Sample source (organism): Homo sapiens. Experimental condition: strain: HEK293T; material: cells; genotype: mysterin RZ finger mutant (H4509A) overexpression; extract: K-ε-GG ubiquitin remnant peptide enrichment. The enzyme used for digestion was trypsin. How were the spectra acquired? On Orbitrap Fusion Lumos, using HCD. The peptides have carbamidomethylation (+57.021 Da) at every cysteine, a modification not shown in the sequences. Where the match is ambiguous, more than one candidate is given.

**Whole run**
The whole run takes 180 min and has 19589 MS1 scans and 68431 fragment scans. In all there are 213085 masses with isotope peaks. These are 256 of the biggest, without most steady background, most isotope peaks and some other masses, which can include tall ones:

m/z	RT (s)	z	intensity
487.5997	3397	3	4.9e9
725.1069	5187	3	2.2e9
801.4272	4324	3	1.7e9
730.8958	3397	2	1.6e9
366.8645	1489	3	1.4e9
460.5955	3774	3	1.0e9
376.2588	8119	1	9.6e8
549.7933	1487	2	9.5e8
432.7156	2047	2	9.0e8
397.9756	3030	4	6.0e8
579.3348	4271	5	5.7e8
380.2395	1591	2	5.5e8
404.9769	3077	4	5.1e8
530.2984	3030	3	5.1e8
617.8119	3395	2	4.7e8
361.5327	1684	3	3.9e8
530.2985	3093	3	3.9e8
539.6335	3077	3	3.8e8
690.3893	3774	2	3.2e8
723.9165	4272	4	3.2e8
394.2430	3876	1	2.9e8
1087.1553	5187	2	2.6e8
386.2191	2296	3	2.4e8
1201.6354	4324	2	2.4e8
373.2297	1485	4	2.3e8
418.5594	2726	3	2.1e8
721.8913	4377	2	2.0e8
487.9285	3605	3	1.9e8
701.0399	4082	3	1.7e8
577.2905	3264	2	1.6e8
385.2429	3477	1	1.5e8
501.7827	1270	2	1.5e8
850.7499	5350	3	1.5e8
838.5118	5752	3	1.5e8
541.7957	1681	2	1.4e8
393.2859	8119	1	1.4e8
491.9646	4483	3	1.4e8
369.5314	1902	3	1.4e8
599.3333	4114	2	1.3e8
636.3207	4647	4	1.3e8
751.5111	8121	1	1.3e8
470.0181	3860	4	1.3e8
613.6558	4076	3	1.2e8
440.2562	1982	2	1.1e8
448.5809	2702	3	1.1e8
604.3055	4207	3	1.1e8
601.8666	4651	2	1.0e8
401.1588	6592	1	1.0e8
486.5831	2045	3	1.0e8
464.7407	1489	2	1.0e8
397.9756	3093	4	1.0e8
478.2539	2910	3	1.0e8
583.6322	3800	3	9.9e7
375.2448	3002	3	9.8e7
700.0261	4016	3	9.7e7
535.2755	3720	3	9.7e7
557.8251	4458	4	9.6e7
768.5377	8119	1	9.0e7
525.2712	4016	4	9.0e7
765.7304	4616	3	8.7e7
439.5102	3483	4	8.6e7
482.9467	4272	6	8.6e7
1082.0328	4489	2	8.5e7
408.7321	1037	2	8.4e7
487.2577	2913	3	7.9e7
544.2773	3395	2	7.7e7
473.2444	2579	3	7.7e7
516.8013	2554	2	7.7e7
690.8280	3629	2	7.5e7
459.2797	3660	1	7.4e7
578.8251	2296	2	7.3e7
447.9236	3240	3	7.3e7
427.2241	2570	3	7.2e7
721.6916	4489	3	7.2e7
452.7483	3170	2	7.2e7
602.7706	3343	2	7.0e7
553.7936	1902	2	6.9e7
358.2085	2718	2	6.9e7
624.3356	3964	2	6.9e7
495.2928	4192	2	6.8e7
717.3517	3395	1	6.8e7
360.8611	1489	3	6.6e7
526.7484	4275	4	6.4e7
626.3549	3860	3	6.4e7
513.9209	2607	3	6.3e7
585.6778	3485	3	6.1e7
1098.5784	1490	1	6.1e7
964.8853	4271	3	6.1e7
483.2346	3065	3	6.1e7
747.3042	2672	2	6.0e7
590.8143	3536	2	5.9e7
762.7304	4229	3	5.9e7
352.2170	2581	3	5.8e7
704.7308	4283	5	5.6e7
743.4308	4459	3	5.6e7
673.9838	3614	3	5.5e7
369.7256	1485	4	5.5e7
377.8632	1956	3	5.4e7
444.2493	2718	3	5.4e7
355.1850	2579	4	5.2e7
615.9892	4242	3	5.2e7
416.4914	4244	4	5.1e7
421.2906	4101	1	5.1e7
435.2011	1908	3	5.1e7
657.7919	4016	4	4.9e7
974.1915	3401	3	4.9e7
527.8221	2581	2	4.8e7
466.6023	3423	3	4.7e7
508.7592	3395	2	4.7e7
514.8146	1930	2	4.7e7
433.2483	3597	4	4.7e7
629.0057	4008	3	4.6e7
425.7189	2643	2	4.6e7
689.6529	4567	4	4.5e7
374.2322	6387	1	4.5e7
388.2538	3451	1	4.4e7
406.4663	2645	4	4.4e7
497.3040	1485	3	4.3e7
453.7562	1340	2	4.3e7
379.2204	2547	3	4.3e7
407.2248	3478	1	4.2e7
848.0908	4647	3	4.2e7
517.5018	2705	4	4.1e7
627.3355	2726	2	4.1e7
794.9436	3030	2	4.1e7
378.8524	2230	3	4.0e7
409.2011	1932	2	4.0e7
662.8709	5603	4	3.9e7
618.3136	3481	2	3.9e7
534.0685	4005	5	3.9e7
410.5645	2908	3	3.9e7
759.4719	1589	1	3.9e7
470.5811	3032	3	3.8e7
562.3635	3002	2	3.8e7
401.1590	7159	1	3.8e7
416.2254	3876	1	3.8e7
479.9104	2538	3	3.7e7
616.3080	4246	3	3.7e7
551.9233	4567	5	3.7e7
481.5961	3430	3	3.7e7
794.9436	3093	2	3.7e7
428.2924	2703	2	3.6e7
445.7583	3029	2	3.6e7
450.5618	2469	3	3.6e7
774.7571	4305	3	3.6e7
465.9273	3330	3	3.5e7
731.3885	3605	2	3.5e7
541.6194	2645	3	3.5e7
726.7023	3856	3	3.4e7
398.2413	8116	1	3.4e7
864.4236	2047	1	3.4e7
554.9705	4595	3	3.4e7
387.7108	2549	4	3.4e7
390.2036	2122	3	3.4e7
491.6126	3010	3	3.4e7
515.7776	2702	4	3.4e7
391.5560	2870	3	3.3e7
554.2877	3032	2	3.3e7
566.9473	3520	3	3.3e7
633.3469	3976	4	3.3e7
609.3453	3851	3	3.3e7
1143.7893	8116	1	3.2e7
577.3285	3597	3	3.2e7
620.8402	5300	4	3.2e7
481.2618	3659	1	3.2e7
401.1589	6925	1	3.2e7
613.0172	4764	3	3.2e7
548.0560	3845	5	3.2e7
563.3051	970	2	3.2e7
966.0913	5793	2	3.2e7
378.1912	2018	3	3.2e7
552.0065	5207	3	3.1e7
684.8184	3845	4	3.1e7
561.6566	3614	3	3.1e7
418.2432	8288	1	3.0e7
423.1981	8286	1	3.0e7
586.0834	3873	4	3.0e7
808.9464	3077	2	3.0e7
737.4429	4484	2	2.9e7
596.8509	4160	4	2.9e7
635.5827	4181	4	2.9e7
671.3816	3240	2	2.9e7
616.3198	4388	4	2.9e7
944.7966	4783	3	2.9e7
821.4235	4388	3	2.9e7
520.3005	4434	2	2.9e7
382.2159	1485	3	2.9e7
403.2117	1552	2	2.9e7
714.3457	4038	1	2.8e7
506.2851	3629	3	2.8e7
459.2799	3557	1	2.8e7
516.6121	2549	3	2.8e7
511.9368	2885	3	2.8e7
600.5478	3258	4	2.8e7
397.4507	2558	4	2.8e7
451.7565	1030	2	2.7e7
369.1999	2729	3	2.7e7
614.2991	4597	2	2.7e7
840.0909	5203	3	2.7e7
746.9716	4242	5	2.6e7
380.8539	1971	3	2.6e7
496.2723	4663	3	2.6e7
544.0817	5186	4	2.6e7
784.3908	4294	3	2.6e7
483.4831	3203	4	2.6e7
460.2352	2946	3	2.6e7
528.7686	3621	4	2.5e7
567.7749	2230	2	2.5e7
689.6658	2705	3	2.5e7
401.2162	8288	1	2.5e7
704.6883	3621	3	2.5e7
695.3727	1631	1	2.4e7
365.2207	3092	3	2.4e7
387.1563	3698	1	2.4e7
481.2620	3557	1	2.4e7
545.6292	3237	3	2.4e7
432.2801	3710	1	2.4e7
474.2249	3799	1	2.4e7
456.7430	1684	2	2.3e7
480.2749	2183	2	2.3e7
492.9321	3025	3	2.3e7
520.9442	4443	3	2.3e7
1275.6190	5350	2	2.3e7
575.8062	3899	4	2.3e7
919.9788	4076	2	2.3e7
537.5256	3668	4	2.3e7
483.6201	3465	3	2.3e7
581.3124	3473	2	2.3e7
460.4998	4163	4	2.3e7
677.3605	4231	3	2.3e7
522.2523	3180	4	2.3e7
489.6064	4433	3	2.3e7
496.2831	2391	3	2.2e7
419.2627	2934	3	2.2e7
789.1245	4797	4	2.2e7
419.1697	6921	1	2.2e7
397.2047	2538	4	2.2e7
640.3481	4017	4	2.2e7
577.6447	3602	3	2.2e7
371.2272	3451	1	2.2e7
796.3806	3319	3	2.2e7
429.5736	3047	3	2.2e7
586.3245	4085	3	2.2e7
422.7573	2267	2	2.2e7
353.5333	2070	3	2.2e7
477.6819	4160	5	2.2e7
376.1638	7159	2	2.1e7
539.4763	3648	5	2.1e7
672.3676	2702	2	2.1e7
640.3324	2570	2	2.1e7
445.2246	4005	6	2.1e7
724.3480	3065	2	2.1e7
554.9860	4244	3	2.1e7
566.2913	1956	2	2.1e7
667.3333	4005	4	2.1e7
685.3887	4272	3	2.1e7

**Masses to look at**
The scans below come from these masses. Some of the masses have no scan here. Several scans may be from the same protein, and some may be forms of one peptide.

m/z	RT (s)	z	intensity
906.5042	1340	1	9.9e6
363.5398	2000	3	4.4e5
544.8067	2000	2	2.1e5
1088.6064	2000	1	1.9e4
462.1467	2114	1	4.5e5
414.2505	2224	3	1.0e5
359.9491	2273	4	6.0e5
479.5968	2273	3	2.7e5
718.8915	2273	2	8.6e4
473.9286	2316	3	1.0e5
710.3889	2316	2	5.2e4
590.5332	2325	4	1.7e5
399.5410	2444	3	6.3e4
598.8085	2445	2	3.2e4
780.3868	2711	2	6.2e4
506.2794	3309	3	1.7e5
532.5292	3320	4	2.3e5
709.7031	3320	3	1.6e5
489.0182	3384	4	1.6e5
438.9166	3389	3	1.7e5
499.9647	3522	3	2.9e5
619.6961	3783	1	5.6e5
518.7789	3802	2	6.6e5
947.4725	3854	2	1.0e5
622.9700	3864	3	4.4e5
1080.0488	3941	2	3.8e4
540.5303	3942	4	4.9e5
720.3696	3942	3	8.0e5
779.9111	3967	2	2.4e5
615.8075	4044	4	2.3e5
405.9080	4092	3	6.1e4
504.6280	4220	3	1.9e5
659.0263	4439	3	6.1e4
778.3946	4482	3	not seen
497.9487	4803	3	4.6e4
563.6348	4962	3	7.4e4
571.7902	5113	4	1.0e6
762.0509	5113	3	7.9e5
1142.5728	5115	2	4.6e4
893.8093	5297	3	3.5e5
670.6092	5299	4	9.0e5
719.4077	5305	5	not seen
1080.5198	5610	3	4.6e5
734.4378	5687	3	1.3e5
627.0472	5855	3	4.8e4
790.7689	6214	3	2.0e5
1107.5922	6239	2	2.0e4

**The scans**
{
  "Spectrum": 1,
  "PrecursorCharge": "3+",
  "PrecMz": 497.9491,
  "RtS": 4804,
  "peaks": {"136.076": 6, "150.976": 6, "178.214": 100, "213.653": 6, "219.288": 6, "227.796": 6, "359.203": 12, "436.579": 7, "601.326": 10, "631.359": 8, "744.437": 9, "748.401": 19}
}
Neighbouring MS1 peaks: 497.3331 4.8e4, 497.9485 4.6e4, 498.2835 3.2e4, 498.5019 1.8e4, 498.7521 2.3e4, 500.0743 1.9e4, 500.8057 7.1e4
Peak assignments: 748.401 is y6, 359.203 is y3, 601.326 is y5, 744.437 is b5, 631.359 is b4
Putative peptide: K(+114.04)LQFLFELPSR
Reliability: probable
Alternative assignments: none in contention

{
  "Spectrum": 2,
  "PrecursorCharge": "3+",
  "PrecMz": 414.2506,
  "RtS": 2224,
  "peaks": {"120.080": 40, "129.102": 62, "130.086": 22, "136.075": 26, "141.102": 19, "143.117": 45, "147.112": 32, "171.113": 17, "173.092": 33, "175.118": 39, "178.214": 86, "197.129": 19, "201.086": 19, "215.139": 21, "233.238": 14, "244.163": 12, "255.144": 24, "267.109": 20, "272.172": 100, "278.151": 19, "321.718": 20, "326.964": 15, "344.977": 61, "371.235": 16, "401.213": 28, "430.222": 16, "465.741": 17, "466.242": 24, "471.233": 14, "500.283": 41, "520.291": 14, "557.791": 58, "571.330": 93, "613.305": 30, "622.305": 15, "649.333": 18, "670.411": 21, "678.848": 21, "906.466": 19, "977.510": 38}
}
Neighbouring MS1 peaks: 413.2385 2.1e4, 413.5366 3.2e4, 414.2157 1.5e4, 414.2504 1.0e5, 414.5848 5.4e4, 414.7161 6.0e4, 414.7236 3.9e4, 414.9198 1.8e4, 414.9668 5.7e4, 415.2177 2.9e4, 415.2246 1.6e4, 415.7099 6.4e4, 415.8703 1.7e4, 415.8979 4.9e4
Peak assignments: 272.172 is y2, 571.330 is y5, 500.283 is y4, 175.118 is y1, 401.213 is y3, 255.144 is y2-NH3, 371.235 is b2
Putative peptide: KK(+114.04)SIVAVEPR
Reliability: favoured
Alternative assignments: K(+114.04)KSIVAVEPR (outside chance)
Too few site-determining ions to place the modification firmly.

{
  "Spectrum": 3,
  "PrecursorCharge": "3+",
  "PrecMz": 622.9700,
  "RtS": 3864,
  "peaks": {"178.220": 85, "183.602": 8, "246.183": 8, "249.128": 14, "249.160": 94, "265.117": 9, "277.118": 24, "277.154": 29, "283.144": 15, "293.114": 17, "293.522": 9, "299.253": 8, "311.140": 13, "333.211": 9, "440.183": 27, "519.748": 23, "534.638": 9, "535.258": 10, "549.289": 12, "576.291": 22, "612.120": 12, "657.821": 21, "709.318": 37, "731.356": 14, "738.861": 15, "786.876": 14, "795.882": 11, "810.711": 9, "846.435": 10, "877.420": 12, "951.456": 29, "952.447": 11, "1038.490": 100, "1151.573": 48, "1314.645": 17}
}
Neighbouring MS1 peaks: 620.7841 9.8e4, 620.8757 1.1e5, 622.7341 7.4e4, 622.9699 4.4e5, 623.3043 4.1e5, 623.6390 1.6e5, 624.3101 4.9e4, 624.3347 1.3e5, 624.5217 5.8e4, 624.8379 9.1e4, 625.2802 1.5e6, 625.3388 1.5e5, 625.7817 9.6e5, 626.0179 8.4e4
Peak assignments: 1038.490 is y8, 249.160 is a2, 1151.573 is y9, 709.318 is y6, 277.154 is b2, 951.456 is y7, 440.183 is int. YEF, 277.118 is int. EF, 519.748 is y8++, 576.291 is y9++, 657.821 is y10++, 1314.645 is y10, 293.114 is int. YE, 283.144 is int. FY-CO, 786.876 is y12-H2O++, 731.356 is y11++, 311.140 is int. FY, 549.289 is y5, 795.882 is y12++, 535.258 is b4-H2O, 333.211 is y3, 265.117 is int. YE-CO, 246.183 is y2
Putative peptide: LYEFYLSK(+114.04)CSESVK
Reliability: secure
Alternative assignments: none in contention

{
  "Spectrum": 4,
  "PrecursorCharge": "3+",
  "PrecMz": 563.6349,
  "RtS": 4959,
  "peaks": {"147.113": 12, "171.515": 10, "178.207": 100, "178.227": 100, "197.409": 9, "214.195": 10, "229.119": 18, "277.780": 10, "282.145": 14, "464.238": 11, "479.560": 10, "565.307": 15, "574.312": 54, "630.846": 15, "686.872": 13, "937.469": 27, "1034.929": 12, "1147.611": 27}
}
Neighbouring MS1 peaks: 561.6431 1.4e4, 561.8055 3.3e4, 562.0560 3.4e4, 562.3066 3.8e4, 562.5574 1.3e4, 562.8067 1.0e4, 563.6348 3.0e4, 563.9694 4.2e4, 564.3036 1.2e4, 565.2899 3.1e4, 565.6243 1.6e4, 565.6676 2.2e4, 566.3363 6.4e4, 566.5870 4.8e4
Peak assignments: 574.312 is y9++, 1147.611 is y9, 937.469 is y7, 630.846 is y10++, 565.307 is y9-H2O++, 282.145 is b3-H2O, 686.872 is y11-NH3++, 147.113 is y1
Putative peptide: EAVELPLTHFELYK
Reliability: probable
Alternative assignments: none in contention

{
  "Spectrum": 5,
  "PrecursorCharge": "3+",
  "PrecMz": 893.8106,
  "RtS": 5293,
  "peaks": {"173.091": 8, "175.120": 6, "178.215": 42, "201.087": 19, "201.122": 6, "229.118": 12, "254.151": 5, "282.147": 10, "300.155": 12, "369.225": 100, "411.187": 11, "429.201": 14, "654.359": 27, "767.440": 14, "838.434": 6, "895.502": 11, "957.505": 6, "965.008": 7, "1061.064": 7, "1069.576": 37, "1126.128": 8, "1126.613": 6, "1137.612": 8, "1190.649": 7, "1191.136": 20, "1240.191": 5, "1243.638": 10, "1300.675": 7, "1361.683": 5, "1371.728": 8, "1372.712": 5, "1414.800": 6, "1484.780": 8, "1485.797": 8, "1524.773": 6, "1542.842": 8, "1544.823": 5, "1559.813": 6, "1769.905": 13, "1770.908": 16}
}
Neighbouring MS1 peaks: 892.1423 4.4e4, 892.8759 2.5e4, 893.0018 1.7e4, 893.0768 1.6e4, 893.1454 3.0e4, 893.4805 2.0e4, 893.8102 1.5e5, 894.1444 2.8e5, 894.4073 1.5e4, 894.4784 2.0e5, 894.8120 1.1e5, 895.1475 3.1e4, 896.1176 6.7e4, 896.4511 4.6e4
Peak assignments: 369.225 is y3, 1069.576 is y17++, 654.359 is y6, 201.087 is b2, 767.440 is y7, 429.201 is b4, 300.155 is b3, 229.118 is int. VE, 895.502 is y8, 411.187 is b4-H2O, 282.147 is b3-H2O, 1137.612 is b10, 1542.842 is y12, 1126.128 is y18++, 173.091 is a2, 1190.649 is y19++, 1300.675 is y10, 1061.064 is y17-NH3++, 1524.773 is b13-H2O, 175.120 is y1, 1240.191 is y20++, 1361.683 is b12-H2O
Putative peptide: EAVELPLTHFELYK(+114.04)QIGIDPPR
Reliability: secure
Alternative assignments: none in contention

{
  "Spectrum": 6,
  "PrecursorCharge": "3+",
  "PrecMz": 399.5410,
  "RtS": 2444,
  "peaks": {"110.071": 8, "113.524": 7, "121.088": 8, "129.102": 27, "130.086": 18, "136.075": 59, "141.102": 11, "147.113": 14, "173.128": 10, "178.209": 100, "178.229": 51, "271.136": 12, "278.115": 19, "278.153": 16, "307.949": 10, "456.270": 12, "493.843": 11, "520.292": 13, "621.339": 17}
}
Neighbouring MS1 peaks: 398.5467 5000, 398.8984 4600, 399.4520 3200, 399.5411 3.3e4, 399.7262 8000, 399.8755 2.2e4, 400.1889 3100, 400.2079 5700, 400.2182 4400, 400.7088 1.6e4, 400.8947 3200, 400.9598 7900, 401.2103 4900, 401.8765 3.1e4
Peak assignments: 136.075 is Imm-Y, 129.102 is y1-H2O, 278.115 is b2, 130.086 is y1-NH3, 621.339 is y4, 278.153 is y2, 147.113 is y1, 520.292 is y3
Putative peptide: YNANLTK(+114.04)MK
Reliability: secure
Alternative assignments: none in contention

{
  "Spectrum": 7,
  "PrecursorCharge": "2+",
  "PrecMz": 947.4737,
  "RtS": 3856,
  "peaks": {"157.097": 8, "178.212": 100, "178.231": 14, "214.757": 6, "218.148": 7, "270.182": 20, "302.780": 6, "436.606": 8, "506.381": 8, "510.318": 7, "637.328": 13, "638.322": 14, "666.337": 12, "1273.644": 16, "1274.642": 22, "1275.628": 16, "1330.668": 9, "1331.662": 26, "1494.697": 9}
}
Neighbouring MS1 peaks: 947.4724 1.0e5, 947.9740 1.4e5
Peak assignments: 1274.642 is y11 M+1, 270.182 is b3, 1273.644 is y11, 637.328 is y11++, 1330.668 is y12, 157.097 is b2, 218.148 is y2
Putative peptide: GVLMYGPPGCGK(+114.04)TMLAK
Reliability: probable
Alternative assignments: none in contention

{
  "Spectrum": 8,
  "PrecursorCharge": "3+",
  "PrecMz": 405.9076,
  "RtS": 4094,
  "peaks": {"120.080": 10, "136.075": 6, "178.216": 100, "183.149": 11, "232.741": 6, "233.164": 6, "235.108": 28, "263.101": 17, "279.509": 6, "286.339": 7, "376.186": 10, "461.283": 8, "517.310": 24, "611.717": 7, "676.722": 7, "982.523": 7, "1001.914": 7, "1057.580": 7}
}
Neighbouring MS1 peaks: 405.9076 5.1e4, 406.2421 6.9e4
Peak assignments: 235.108 is a2, 517.310 is y4, 263.101 is b2, 376.186 is b3, 120.080 is Imm-F
Putative peptide: DFLIPIGK(+114.04)AK
Reliability: probable
Alternative assignments: DFLIPIGKAK(+114.04) (outside chance)
Too few site-determining ions to place the modification firmly.

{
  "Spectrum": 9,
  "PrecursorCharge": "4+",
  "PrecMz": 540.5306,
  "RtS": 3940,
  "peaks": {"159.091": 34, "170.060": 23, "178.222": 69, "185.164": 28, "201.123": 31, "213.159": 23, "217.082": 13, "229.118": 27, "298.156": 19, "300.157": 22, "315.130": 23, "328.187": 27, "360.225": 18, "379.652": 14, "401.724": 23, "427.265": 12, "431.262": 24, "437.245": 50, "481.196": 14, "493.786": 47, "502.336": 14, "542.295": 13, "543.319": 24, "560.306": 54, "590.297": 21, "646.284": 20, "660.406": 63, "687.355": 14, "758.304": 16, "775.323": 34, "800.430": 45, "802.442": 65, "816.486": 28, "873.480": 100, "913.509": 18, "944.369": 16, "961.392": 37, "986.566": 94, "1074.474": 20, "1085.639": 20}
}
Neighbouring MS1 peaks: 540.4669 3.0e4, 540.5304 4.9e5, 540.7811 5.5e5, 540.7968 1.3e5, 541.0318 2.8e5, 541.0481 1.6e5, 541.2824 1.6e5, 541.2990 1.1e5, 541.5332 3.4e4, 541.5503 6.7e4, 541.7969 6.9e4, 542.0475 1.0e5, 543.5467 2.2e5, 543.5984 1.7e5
Peak assignments: 873.480 is y7, 986.566 is y8, 802.442 is y6, 560.306 is y5, 437.245 is y7++, 493.786 is y8++, 961.392 is b8, 159.091 is Imm-W, 775.323 is b6, 201.123 is int. DL-CO, 185.164 is int. LV-CO, 328.187 is int. DLV, 229.118 is int. DL, 431.262 is y4, 543.319 is y9++, 315.130 is b5-NH3++, 401.724 is y6++, 213.159 is int. LV, 300.157 is int. ADL, 1085.639 is y9, 646.284 is b5, 1074.474 is b9, 298.156 is b2-NH3, 360.225 is y3, 758.304 is b6-NH3, 944.369 is b8-NH3, 379.652 is b6-NH3++, 481.196 is b8++, 217.082 is int. DT, 542.295 is y5-H2O, 427.265 is int. LAK(+114.04)
Putative peptide: WKDTDEADLVLAK(+114.04)EANVK
Reliability: secure
Alternative assignments: none in contention

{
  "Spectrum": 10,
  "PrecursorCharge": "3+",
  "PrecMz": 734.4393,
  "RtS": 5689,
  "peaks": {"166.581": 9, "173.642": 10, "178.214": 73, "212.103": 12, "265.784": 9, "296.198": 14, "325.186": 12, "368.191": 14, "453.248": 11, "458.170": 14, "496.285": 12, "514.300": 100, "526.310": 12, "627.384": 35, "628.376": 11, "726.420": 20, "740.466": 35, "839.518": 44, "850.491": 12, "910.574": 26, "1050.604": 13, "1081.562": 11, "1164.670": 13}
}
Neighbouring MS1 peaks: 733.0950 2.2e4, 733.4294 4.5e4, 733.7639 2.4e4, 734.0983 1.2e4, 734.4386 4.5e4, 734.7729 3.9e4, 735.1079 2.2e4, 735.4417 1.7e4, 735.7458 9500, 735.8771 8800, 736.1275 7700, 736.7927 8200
Peak assignments: no assignments
Putative peptide: no peptide assigned

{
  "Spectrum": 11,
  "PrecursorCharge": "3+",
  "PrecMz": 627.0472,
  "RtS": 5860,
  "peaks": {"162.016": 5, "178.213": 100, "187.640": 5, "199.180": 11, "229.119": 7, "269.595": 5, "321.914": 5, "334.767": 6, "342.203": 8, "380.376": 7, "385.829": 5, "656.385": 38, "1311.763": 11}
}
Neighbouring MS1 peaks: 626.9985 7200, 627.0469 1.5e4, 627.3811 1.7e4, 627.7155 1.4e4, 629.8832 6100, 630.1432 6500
Peak assignments: 656.385 is y11++, 1311.763 is y11, 199.180 is a2, 342.203 is b3
Putative peptide: IIDLLPK(+114.04)VEVALSNIK
Reliability: uncertain
Alternative assignments: IIDLLPKVEVALSNIK(+114.04) (outside chance)
Too few site-determining ions to place the modification firmly.

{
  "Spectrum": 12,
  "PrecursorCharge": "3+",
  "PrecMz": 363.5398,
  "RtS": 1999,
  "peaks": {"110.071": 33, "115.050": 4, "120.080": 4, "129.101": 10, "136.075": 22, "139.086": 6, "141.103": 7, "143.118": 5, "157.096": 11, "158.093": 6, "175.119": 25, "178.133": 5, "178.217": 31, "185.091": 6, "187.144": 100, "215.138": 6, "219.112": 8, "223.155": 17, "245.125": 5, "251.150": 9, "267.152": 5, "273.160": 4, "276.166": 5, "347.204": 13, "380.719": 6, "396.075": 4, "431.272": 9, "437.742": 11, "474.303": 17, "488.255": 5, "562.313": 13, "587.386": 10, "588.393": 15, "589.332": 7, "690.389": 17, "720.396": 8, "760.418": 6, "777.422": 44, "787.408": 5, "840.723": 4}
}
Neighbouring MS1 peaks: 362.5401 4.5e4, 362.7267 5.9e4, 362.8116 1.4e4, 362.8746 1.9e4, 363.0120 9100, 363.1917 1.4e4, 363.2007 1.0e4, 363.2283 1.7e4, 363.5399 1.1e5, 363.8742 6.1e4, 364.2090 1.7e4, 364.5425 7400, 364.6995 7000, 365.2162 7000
Peak assignments: 187.144 is a2, 777.422 is y6, 175.119 is y1, 690.389 is y5, 347.204 is y3, 157.096 is int. PS-CO, 437.742 is y7++, 185.091 is int. PS, 158.093 is y1-NH3, 215.138 is b2, 276.166 is y2
Putative peptide: TLPSTK(+114.04)ATR
Reliability: secure
Alternative assignments: none in contention

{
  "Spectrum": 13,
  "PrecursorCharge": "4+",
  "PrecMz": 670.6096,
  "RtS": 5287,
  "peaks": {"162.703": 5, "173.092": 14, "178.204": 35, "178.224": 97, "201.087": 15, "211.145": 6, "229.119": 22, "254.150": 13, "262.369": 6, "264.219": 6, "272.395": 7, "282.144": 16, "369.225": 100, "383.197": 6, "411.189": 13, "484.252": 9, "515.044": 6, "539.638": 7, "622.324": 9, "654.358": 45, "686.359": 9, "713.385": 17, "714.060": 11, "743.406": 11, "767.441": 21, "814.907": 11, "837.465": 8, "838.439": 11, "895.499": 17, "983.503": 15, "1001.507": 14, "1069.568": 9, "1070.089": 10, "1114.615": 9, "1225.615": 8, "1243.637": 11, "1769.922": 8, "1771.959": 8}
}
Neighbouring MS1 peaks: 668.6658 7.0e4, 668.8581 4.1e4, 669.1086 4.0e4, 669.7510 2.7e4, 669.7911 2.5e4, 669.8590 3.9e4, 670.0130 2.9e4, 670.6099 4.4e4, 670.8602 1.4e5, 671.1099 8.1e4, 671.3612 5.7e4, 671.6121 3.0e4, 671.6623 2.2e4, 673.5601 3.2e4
Same neutral mass as scan 5, in a different charge state and at about the same time. The peaks in common include scan 5's b2, y3, y6, y7, y8 and y17++.
Peak assignments: 369.225 is y3, 654.358 is y6, 229.119 is int. VE, 767.441 is y7, 713.385 is y17+++, 895.499 is y8, 282.144 is b3-H2O, 201.087 is b2, 173.092 is a2, 411.189 is b4-H2O, 1069.568 is y17++, 484.252 is y4, 211.145 is int. LP
Putative peptide: EAVELPLTHFELYK(+114.04)QIGIDPPR
Reliability: probable
Alternative assignments: none in contention

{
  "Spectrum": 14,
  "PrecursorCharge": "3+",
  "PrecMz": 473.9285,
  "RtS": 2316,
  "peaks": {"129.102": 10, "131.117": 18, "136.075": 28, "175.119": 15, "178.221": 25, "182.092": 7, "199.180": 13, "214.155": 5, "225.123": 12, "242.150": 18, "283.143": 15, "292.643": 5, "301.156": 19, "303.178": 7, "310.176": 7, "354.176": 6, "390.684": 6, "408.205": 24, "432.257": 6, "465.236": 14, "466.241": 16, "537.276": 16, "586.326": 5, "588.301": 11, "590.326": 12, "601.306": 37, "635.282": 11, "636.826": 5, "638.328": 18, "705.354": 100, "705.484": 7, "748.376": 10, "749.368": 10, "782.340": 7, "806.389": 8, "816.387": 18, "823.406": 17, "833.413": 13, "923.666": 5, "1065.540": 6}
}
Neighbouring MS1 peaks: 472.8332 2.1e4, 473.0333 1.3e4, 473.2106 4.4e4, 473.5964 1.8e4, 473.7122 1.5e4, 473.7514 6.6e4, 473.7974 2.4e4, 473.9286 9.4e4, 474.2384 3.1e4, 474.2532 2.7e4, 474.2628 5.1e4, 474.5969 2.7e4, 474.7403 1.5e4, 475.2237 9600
Peak assignments: 136.075 is Imm-Y, 638.328 is y5, 823.406 is y7, 537.276 is y4, 466.241 is y3, 175.119 is y1, 199.180 is a2, 588.301 is y9-H2O++, 748.376 is y6-H2O, 303.178 is y2, 1065.540 is y8
Putative peptide: ILQK(+114.04)GQTAYQR
Reliability: probable
Alternative assignments: none in contention

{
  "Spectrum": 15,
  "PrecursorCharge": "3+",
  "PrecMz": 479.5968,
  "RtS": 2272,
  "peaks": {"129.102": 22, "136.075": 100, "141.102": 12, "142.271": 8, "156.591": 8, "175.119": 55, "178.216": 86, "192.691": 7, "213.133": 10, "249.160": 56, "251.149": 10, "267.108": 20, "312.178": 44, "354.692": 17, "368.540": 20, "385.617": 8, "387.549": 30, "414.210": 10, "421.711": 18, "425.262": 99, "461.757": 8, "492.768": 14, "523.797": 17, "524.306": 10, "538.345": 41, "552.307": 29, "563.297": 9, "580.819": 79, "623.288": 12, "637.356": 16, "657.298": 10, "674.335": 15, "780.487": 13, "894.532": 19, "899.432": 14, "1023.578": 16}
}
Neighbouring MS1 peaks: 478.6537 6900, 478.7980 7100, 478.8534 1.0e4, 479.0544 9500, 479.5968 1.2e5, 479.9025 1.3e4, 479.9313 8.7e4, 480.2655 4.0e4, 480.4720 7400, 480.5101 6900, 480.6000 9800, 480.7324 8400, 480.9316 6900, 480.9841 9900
Peak assignments: 136.075 is Imm-Y, 425.262 is y3, 580.819 is y8++, 249.160 is a2, 175.119 is y1, 312.178 is y2, 538.345 is y4, 387.549 is y8+++, 267.108 is int. HE, 894.532 is y6, 637.356 is y9++, 1023.578 is y7, 899.432 is b6, 780.487 is y5, 623.288 is int. HENK(+114.04), 213.133 is y3++, 657.298 is b5, 251.149 is int. LH, 414.210 is b3, 563.297 is b8++, 156.591 is y2++
Putative peptide: YLHENK(+114.04)IIHR
Reliability: secure
Alternative assignments: none in contention

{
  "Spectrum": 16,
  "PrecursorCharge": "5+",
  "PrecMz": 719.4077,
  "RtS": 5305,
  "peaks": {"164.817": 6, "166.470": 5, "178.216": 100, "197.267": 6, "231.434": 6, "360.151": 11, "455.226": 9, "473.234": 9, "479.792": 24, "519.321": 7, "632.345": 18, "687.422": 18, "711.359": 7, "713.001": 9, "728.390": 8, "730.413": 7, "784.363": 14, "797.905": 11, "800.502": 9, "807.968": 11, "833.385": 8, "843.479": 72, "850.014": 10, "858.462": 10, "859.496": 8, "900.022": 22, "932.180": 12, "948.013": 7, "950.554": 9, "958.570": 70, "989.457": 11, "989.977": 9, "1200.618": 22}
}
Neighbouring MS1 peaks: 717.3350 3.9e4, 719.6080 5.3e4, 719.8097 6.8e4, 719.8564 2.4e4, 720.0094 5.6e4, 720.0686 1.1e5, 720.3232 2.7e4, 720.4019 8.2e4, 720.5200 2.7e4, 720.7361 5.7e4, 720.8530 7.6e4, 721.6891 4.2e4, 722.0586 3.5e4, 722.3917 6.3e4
Peak assignments: 687.422 is b7, 632.345 is y17+++, 858.462 is y9, 850.014 is b17++, 800.502 is b8, 730.413 is y8, 948.013 is y17++, 519.321 is b5
Putative peptide: KPPPVPALPSKLPTFGAPEQLVDLK(+114.04)QAGLEAAAK
Reliability: uncertain
Alternative assignments: none in contention

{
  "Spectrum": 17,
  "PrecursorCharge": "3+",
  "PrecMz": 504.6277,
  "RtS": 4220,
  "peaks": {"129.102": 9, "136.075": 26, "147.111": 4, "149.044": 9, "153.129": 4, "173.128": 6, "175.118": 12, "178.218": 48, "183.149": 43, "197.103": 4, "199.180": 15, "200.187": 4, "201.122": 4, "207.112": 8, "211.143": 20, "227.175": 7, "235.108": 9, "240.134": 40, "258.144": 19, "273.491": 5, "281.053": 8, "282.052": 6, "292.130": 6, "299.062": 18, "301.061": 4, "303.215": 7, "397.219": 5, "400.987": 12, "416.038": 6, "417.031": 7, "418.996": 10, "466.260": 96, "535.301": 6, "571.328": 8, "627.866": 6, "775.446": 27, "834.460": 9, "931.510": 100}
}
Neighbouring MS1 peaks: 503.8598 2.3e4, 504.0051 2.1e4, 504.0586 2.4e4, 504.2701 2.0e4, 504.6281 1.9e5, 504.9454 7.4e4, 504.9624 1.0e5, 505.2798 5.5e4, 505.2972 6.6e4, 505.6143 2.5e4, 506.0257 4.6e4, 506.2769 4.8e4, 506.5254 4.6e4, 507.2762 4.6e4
Peak assignments: 931.510 is y7, 466.260 is y7++, 183.149 is int. LP-CO, 240.134 is b3-H2O, 211.143 is int. LP, 258.144 is b3, 199.180 is int. LL-CO, 175.118 is y1, 834.460 is y6, 571.328 is y9++, 227.175 is int. LL, 535.301 is y4, 173.128 is int. SL-CO, 627.866 is y10++, 397.219 is int. PGK(+114.04), 201.122 is int. SL
Putative peptide: GSLLPIPGK(+114.04)NFVR
Reliability: secure
Alternative assignments: none in contention

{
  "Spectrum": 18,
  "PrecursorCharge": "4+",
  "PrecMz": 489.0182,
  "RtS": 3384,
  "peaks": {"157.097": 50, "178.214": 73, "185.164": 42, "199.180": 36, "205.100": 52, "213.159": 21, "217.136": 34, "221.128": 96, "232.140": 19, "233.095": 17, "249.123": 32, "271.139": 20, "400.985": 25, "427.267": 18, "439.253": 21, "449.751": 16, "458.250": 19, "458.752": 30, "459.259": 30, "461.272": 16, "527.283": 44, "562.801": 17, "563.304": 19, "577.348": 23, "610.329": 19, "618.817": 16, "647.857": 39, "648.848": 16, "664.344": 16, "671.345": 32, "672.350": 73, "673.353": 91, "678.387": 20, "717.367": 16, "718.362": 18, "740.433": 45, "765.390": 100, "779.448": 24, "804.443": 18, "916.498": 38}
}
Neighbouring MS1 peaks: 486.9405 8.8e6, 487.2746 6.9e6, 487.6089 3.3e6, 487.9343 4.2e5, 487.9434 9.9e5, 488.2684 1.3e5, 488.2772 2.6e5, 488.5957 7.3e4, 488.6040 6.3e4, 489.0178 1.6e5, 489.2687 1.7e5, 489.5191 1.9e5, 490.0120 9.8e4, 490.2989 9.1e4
Peak assignments: 205.100 is a2, 527.283 is y9++, 647.857 is y12++, 916.498 is y8, 458.752 is y8++, 779.448 is y7, 577.348 is y5, 678.387 is y6, 563.304 is y10++ M+1, 427.267 is int. LAK(+114.04), 804.443 is y14++, 562.801 is y10++, 233.095 is b2, 449.751 is y8-H2O++
Putative peptide: TMLAK(+114.04)AVAHHTTAAFIR
Reliability: secure
Alternative assignments: none in contention

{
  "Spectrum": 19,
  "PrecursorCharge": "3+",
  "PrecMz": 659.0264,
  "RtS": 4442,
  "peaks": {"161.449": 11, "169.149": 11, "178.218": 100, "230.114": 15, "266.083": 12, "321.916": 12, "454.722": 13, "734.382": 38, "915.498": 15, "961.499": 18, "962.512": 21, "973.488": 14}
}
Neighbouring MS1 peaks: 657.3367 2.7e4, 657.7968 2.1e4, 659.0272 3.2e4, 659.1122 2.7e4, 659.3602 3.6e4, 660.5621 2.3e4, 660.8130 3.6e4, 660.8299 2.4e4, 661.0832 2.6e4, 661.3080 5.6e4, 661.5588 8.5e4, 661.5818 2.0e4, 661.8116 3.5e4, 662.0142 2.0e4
Peak assignments: 734.382 is y8, 961.499 is y10, 915.498 is b8
Putative peptide: LSKNEVLMVNIGSLSTGGR
Reliability: uncertain
Alternative assignments: none in contention

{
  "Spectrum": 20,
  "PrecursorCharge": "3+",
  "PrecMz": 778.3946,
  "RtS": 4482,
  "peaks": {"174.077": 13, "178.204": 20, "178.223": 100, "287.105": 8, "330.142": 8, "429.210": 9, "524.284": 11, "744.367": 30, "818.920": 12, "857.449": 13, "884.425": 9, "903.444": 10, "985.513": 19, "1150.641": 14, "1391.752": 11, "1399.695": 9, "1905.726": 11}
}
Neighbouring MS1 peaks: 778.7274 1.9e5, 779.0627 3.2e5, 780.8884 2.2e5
Peak assignments: 744.367 is y6, 985.513 is y8, 857.449 is y7, 524.284 is y4, 903.444 is y14++, 429.210 is b4, 330.142 is int. SNQ
Putative peptide: VSNQVAVNMYK(+114.04)QLGYSVYR
Reliability: probable
Alternative assignments: none in contention

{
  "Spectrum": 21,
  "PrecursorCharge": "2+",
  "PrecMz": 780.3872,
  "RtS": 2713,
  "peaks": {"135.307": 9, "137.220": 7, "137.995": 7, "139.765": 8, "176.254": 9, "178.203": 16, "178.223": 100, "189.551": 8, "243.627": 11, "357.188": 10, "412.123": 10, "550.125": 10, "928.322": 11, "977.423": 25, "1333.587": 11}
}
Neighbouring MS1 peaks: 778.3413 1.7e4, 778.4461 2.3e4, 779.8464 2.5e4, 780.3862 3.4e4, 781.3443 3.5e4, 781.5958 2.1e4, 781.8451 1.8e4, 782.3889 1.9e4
Peak assignments: 977.423 is y8, 1333.587 is y10
Putative peptide: LLNK(+114.04)PENCCGLK
Reliability: uncertain
Alternative assignments: none in contention

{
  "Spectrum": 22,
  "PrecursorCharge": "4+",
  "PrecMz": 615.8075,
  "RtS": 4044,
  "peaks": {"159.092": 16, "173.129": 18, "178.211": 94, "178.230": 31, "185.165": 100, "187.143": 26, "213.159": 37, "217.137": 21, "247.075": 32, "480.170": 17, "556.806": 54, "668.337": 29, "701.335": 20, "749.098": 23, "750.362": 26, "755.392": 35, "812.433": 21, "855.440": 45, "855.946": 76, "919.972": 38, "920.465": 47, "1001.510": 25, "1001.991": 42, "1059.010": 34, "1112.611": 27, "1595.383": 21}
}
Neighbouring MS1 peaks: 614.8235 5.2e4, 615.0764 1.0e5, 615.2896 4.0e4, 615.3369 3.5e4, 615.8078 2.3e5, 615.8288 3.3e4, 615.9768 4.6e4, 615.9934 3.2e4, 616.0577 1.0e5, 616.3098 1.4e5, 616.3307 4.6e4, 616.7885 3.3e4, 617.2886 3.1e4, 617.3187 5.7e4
Peak assignments: 185.165 is a2, 855.946 is y15++ M+1, 855.440 is y15++, 919.972 is y16++, 213.159 is b2, 755.392 is y13++, 1059.010 is y18++, 1001.510 is y17++
Putative peptide: VIMDYESLEKANHEEVLAAGK(+114.04)
Reliability: favoured
Alternative assignments: VIMDYESLEK(+114.04)ANHEEVLAAGK (outside chance)
Too few site-determining ions to place the modification firmly.

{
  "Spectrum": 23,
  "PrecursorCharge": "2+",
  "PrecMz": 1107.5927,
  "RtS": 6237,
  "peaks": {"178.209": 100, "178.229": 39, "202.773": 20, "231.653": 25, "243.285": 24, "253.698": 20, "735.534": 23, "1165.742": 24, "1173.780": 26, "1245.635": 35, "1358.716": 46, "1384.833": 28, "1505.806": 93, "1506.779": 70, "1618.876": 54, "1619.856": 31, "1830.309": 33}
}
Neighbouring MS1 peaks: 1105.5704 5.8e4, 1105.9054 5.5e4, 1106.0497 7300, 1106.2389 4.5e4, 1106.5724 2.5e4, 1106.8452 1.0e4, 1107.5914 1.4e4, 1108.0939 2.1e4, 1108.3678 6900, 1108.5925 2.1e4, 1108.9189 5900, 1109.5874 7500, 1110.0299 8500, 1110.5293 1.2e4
Peak assignments: 1505.806 is y12, 1618.876 is y13, 1358.716 is y11, 1245.635 is y10
Putative peptide: ENAPAIIFIDEIDAIATK(+114.04)R
Reliability: uncertain
Alternative assignments: none in contention

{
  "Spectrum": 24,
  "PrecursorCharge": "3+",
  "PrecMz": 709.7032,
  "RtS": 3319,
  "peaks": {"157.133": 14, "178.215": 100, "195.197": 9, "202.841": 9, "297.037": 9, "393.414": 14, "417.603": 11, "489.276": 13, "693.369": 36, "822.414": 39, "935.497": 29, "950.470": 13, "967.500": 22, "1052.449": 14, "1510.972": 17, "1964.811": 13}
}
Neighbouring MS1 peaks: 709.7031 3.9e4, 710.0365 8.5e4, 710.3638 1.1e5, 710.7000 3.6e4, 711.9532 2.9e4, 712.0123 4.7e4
Peak assignments: 822.414 is y7, 693.369 is y6, 935.497 is y8, 950.470 is b10, 489.276 is y4
Putative peptide: TQLAHGSPTGK(+114.04)IEGFTNVR
Reliability: probable
Alternative assignments: none in contention

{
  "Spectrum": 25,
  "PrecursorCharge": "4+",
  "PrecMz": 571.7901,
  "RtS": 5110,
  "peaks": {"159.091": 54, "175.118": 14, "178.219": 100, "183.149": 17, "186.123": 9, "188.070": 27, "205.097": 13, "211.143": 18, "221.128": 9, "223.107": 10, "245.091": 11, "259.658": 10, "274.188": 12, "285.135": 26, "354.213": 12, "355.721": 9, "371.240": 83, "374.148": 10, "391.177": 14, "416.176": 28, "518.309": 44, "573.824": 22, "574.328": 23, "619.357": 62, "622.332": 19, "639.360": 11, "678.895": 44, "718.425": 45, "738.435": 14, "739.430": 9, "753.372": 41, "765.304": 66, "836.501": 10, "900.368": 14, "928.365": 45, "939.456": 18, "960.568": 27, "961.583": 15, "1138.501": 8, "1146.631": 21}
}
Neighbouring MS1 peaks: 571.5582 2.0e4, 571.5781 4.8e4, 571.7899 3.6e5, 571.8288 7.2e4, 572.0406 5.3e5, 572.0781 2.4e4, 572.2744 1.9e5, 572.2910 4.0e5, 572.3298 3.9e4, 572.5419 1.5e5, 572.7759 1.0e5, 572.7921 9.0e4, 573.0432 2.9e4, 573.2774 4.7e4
Peak assignments: 371.240 is y3, 765.304 is b6, 619.357 is y5, 159.091 is Imm-W, 928.365 is b7, 718.425 is y6, 678.895 is y10++, 518.309 is y4, 416.176 is b3, 960.568 is y7, 285.135 is b2, 574.328 is y8++ M+1, 573.824 is y8++, 211.143 is int. PL, 183.149 is int. PL-CO, 738.435 is int. PLWK(+114.04)V, 175.118 is y1, 900.368 is a7, 354.213 is y3-NH3, 274.188 is y2, 639.360 is int. PLWK(+114.04), 374.148 is b6-H2O++, 259.658 is y4++, 186.123 is y3++, 1138.501 is b9
Putative peptide: FHMYEGYPLWK(+114.04)VTFPVR
Reliability: secure
Alternative assignments: none in contention

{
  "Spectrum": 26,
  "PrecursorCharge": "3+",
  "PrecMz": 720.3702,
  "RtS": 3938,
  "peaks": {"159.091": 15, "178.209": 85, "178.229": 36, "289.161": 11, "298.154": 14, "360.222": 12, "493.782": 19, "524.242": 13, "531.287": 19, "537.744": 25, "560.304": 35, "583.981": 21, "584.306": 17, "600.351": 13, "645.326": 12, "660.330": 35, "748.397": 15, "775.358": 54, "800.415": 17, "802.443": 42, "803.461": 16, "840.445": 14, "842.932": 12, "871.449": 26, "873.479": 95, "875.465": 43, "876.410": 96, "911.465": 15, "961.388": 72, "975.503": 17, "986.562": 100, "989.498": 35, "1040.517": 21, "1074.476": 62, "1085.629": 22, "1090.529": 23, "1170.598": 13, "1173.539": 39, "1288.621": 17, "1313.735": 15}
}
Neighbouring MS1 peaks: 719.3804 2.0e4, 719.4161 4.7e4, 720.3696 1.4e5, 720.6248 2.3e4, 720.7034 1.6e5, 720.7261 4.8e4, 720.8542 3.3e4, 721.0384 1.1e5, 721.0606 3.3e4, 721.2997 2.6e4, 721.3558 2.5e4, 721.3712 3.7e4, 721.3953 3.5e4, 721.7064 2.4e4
The same neutral mass as scan 9, at another charge and at about the same time. The peaks in common include that scan's b9, y3, y5, y6, y7, y8, y8++ and y9.
Peak assignments: 986.562 is y8, 873.479 is y7, 961.388 is b8, 1074.476 is b9, 802.443 is y6, 1173.539 is b10, 560.304 is y5, 537.744 is b9++, 1085.629 is y9, 493.782 is y8++, 800.415 is b13++, 1313.735 is y11, 159.091 is Imm-W, 298.154 is b2-NH3, 360.222 is y3
Putative peptide: WKDTDEADLVLAK(+114.04)EANVK
Reliability: probable
Alternative assignments: none in contention

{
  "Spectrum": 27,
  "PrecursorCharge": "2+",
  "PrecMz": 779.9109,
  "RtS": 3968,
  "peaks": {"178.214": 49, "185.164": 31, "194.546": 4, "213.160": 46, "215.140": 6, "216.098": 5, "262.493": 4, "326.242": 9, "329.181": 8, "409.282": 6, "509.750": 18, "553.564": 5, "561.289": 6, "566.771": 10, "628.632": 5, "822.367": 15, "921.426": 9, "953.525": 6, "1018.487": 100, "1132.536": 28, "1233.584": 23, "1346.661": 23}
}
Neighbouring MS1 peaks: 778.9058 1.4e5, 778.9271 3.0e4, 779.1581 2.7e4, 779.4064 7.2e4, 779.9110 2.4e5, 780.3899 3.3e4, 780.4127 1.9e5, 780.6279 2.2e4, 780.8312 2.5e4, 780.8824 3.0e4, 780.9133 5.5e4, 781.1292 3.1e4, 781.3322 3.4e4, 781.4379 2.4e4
Peak assignments: 1018.487 is y9, 213.160 is b2, 185.164 is a2, 1132.536 is y10, 1233.584 is y11, 1346.661 is y12, 509.750 is y9++, 822.367 is y7, 566.771 is y10++, 326.242 is b3, 921.426 is y8, 329.181 is int. LTN, 561.289 is y5, 215.140 is int. LT, 409.282 is b4-H2O, 216.098 is int. TN
Putative peptide: IVLTNPVCTEVGEK
Reliability: secure
Alternative assignments: none in contention

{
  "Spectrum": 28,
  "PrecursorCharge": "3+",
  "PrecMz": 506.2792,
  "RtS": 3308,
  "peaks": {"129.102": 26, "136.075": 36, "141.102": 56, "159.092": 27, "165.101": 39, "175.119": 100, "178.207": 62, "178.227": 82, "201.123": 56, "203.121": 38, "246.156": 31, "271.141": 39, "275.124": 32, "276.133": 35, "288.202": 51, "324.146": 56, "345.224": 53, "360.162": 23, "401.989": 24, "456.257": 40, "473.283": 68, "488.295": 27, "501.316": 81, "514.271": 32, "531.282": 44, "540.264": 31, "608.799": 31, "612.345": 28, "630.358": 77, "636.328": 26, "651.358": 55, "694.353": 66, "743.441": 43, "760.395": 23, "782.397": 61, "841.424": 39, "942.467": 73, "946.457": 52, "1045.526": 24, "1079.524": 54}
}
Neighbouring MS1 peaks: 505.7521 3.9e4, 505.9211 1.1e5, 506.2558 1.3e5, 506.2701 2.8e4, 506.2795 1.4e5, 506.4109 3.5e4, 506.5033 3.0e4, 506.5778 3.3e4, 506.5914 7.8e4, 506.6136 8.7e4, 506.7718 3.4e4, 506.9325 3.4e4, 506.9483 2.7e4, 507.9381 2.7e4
Peak assignments: 175.119 is y1, 501.316 is y4, 630.358 is y5, 288.202 is y2, 743.441 is y6, 276.133 is b2, 612.345 is y5-H2O
Putative peptide: FQQK(+114.04)QIENVLR
Reliability: secure
Alternative assignments: none in contention

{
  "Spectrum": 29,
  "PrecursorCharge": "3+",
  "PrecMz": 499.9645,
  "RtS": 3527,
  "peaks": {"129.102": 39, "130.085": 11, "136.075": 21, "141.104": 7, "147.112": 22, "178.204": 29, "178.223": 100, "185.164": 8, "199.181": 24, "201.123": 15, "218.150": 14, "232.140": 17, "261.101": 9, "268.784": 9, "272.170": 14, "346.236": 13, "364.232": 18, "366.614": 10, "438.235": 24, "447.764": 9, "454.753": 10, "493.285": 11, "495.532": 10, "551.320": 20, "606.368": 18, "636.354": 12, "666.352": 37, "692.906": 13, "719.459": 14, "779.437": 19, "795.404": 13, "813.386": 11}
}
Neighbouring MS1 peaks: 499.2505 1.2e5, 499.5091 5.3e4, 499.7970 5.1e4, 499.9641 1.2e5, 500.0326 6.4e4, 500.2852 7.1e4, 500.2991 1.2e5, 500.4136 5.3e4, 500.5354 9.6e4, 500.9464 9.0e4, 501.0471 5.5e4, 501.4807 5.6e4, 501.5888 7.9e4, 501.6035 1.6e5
Peak assignments: 129.102 is y1-H2O, 666.352 is y6, 199.181 is a2, 438.235 is y4, 147.112 is y1, 136.075 is Imm-Y, 551.320 is y5, 779.437 is y7, 606.368 is b4, 364.232 is b3, 201.123 is y2-NH3, 719.459 is b5, 218.150 is y2, 692.906 is y11++, 636.354 is y10++, 130.085 is y1-NH3, 493.285 is int. IHK(+114.04)
Putative peptide: IIHK(+114.04)IIDLGYAK
Reliability: favoured
Alternative assignments: LIHK(+114.04)IIDLGYAK (outside chance)
These differ only by I and L, which have the same mass.

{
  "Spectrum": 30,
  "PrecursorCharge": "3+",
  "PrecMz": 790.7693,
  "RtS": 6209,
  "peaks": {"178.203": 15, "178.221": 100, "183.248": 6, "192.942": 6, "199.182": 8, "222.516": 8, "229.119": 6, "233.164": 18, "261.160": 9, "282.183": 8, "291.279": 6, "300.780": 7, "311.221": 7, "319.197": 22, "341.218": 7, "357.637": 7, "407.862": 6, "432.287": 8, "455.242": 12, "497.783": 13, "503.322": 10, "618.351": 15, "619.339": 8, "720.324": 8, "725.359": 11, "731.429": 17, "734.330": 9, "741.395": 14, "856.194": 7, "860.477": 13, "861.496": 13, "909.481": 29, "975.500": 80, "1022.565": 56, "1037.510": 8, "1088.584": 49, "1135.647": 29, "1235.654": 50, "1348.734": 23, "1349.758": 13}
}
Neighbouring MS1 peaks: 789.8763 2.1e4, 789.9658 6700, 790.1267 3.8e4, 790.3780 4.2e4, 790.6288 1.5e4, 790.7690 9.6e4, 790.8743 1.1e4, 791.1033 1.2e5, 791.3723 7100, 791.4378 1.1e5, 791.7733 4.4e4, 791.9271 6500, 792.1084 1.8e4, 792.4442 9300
Peak assignments: 975.500 is y9, 1022.565 is b9, 1235.654 is y11, 1088.584 is y10, 1135.647 is b10, 909.481 is b8, 1348.734 is y12, 319.197 is y3, 233.164 is int. IF-CO, 731.429 is y7, 618.351 is y6, 741.395 is b6, 860.477 is y8, 455.242 is b8++, 503.322 is y5, 261.160 is int. IF, 282.183 is int. PAI, 432.287 is y4, 229.119 is int. ID
Putative peptide: LAK(+114.04)ENAPAIIFIDEIDAIATK
Reliability: secure
Alternative assignments: none in contention

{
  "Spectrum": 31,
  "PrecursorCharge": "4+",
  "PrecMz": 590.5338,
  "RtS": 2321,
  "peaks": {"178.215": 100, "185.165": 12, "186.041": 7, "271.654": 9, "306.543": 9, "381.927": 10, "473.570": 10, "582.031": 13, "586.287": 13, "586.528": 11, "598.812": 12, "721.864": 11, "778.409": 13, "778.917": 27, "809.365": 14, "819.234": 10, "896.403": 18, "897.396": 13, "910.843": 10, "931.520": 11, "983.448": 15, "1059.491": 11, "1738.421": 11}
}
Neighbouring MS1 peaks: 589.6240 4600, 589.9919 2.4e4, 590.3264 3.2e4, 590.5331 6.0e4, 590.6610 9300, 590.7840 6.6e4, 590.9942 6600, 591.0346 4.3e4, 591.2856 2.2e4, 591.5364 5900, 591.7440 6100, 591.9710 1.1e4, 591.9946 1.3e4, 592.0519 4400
Peak assignments: 896.403 is y8, 983.448 is b16-NH3++, 809.365 is y7, 586.287 is precursor-NH3++++, 1059.491 is y17++
Putative peptide: QLK(+114.04)HRPSDHSYSDSTEMVK
Reliability: uncertain
Alternative assignments: none in contention

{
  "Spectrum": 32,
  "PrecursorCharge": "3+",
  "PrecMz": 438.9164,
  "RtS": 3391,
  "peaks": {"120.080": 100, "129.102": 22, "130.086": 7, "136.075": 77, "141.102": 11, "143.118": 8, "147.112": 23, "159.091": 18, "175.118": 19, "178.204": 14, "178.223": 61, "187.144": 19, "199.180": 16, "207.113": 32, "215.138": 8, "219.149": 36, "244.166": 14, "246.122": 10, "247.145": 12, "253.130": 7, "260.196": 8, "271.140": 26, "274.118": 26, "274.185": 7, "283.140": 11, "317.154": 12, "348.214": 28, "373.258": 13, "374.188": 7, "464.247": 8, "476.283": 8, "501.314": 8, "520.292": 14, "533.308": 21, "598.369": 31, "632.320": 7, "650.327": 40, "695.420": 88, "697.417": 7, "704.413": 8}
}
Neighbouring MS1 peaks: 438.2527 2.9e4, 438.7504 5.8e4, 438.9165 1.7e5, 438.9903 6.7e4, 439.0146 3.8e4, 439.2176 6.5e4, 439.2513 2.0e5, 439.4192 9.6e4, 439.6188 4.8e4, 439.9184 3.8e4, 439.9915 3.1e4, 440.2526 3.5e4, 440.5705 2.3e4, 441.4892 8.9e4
Peak assignments: 120.080 is Imm-F, 695.420 is y6, 219.149 is a2, 598.369 is y5, 348.214 is y6++, 175.118 is y1, 373.258 is y3, 247.145 is b2, 501.314 is y4, 274.185 is y2
Putative peptide: FVMK(+114.04)PPQVVR
Reliability: secure
Alternative assignments: none in contention

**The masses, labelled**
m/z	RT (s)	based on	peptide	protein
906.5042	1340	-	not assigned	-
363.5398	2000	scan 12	TLPSTK(+114.04)ATR	TRIM25
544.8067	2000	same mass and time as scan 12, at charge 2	TLPSTK(+114.04)ATR	TRIM25
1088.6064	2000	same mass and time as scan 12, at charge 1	TLPSTK(+114.04)ATR	TRIM25
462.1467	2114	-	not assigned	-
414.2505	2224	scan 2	KK(+114.04)SIVAVEPR (site uncertain)	ZMYM4
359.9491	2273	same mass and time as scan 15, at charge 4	YLHENK(+114.04)IIHR	CHUK
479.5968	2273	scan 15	YLHENK(+114.04)IIHR	CHUK
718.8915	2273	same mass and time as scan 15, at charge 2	YLHENK(+114.04)IIHR	CHUK
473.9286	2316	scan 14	ILQK(+114.04)GQTAYQR	ZMYM4 (or a close relative)
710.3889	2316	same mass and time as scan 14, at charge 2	ILQK(+114.04)GQTAYQR	ZMYM4 (or a close relative)
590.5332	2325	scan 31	QLK(+114.04)HRPSDHSYSDSTEMVK (uncertain)	CHUK, if the peptide is right
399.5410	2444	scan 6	YNANLTK(+114.04)MK	CHUK
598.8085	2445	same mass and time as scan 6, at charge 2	YNANLTK(+114.04)MK	CHUK
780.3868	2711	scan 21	LLNK(+114.04)PENCCGLK (uncertain)	CHUK, if the peptide is right
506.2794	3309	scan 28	FQQK(+114.04)QIENVLR	EIF2S2
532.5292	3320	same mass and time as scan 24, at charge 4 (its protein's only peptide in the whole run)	TQLAHGSPTGK(+114.04)IEGFTNVR	GIPC3 (rests on one peptide)
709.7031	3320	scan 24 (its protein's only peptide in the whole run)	TQLAHGSPTGK(+114.04)IEGFTNVR	GIPC3 (rests on one peptide)
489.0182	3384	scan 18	TMLAK(+114.04)AVAHHTTAAFIR	PSMC4
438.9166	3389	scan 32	FVMK(+114.04)PPQVVR	EIF2S2
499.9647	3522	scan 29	IIHK(+114.04)IIDLGYAK (I or L uncertain)	CHUK (or a close relative)
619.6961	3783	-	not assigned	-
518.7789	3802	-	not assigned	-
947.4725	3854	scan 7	GVLMYGPPGCGK(+114.04)TMLAK	PSMC4
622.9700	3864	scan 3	LYEFYLSK(+114.04)CSESVK	ZMYM4
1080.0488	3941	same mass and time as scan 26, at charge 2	WKDTDEADLVLAK(+114.04)EANVK	CBX5
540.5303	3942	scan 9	WKDTDEADLVLAK(+114.04)EANVK	CBX5
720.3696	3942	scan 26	WKDTDEADLVLAK(+114.04)EANVK	CBX5
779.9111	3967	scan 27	IVLTNPVCTEVGEK	EIF2S3 (or a close relative)
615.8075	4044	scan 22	VIMDYESLEKANHEEVLAAGK(+114.04) (site uncertain)	PNP
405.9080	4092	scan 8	DFLIPIGK(+114.04)AK (site uncertain)	PDHB
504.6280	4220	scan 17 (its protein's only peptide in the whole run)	GSLLPIPGK(+114.04)NFVR	YIPF1 (rests on one peptide)
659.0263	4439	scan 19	LSKNEVLMVNIGSLSTGGR (uncertain)	EIF2S3 (or a close relative), if the peptide is right
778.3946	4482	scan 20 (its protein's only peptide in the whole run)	VSNQVAVNMYK(+114.04)QLGYSVYR	NAA20 (rests on one peptide)
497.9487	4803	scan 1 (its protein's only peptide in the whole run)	K(+114.04)LQFLFELPSR	VPS51 (rests on one peptide)
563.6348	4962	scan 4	EAVELPLTHFELYK	PSMC4
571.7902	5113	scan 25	FHMYEGYPLWK(+114.04)VTFPVR	PNP
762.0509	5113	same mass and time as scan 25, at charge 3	FHMYEGYPLWK(+114.04)VTFPVR	PNP
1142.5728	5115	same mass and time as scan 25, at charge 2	FHMYEGYPLWK(+114.04)VTFPVR	PNP
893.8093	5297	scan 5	EAVELPLTHFELYK(+114.04)QIGIDPPR	PSMC4
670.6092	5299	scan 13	EAVELPLTHFELYK(+114.04)QIGIDPPR	PSMC4
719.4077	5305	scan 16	KPPPVPALPSKLPTFGAPEQLVDLK(+114.04)QAGLEAAAK (uncertain)	TRIM25, if the peptide is right
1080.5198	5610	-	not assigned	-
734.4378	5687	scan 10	not assigned	-
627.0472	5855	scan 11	IIDLLPK(+114.04)VEVALSNIK (uncertain)	CHUK, if the peptide is right
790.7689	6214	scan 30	LAK(+114.04)ENAPAIIFIDEIDAIATK	PSMC4
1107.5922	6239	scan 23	ENAPAIIFIDEIDAIATK(+114.04)R (uncertain)	PSMC4, if the peptide is right

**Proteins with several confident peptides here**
- Scans 2, 3 and 14: 3 peptides of Zinc finger MYM-type protein 4 (ZMYM4, Q5VZL5). These scans cover residues 347-357, 1179-1188 and 1472-1485 of its 1548 residues. 1 of the peptides could also come from a close relative.
- Scans 4, 5, 7, 13, 18 and 30: 5 peptides of 26S proteasome regulatory subunit 6B (PSMC4, P43686). These scans cover residues 179-229 and 253-273 of its 418 residues. Scan 23 may belong here too.
- Scans 6, 15 and 29: 3 peptides of Inhibitor of nuclear factor kappa-B kinase subunit alpha (CHUK, O15111). These scans cover residues 134-143, 159-170 and 458-466 of its 745 residues. 1 of the peptides could also come from a close relative. Scans 11, 21 and 31 may belong here too.
- Scans 22 and 25: 2 peptides of Purine nucleoside phosphorylase (PNP, P00491). These scans cover residues 85-101 and 245-265 of its 289 residues.
- Scans 28 and 32: 2 peptides of Eukaryotic translation initiation factor 2 subunit 2 (EIF2S2, P20042). These scans cover residues 202-211 and 262-272 of its 333 residues.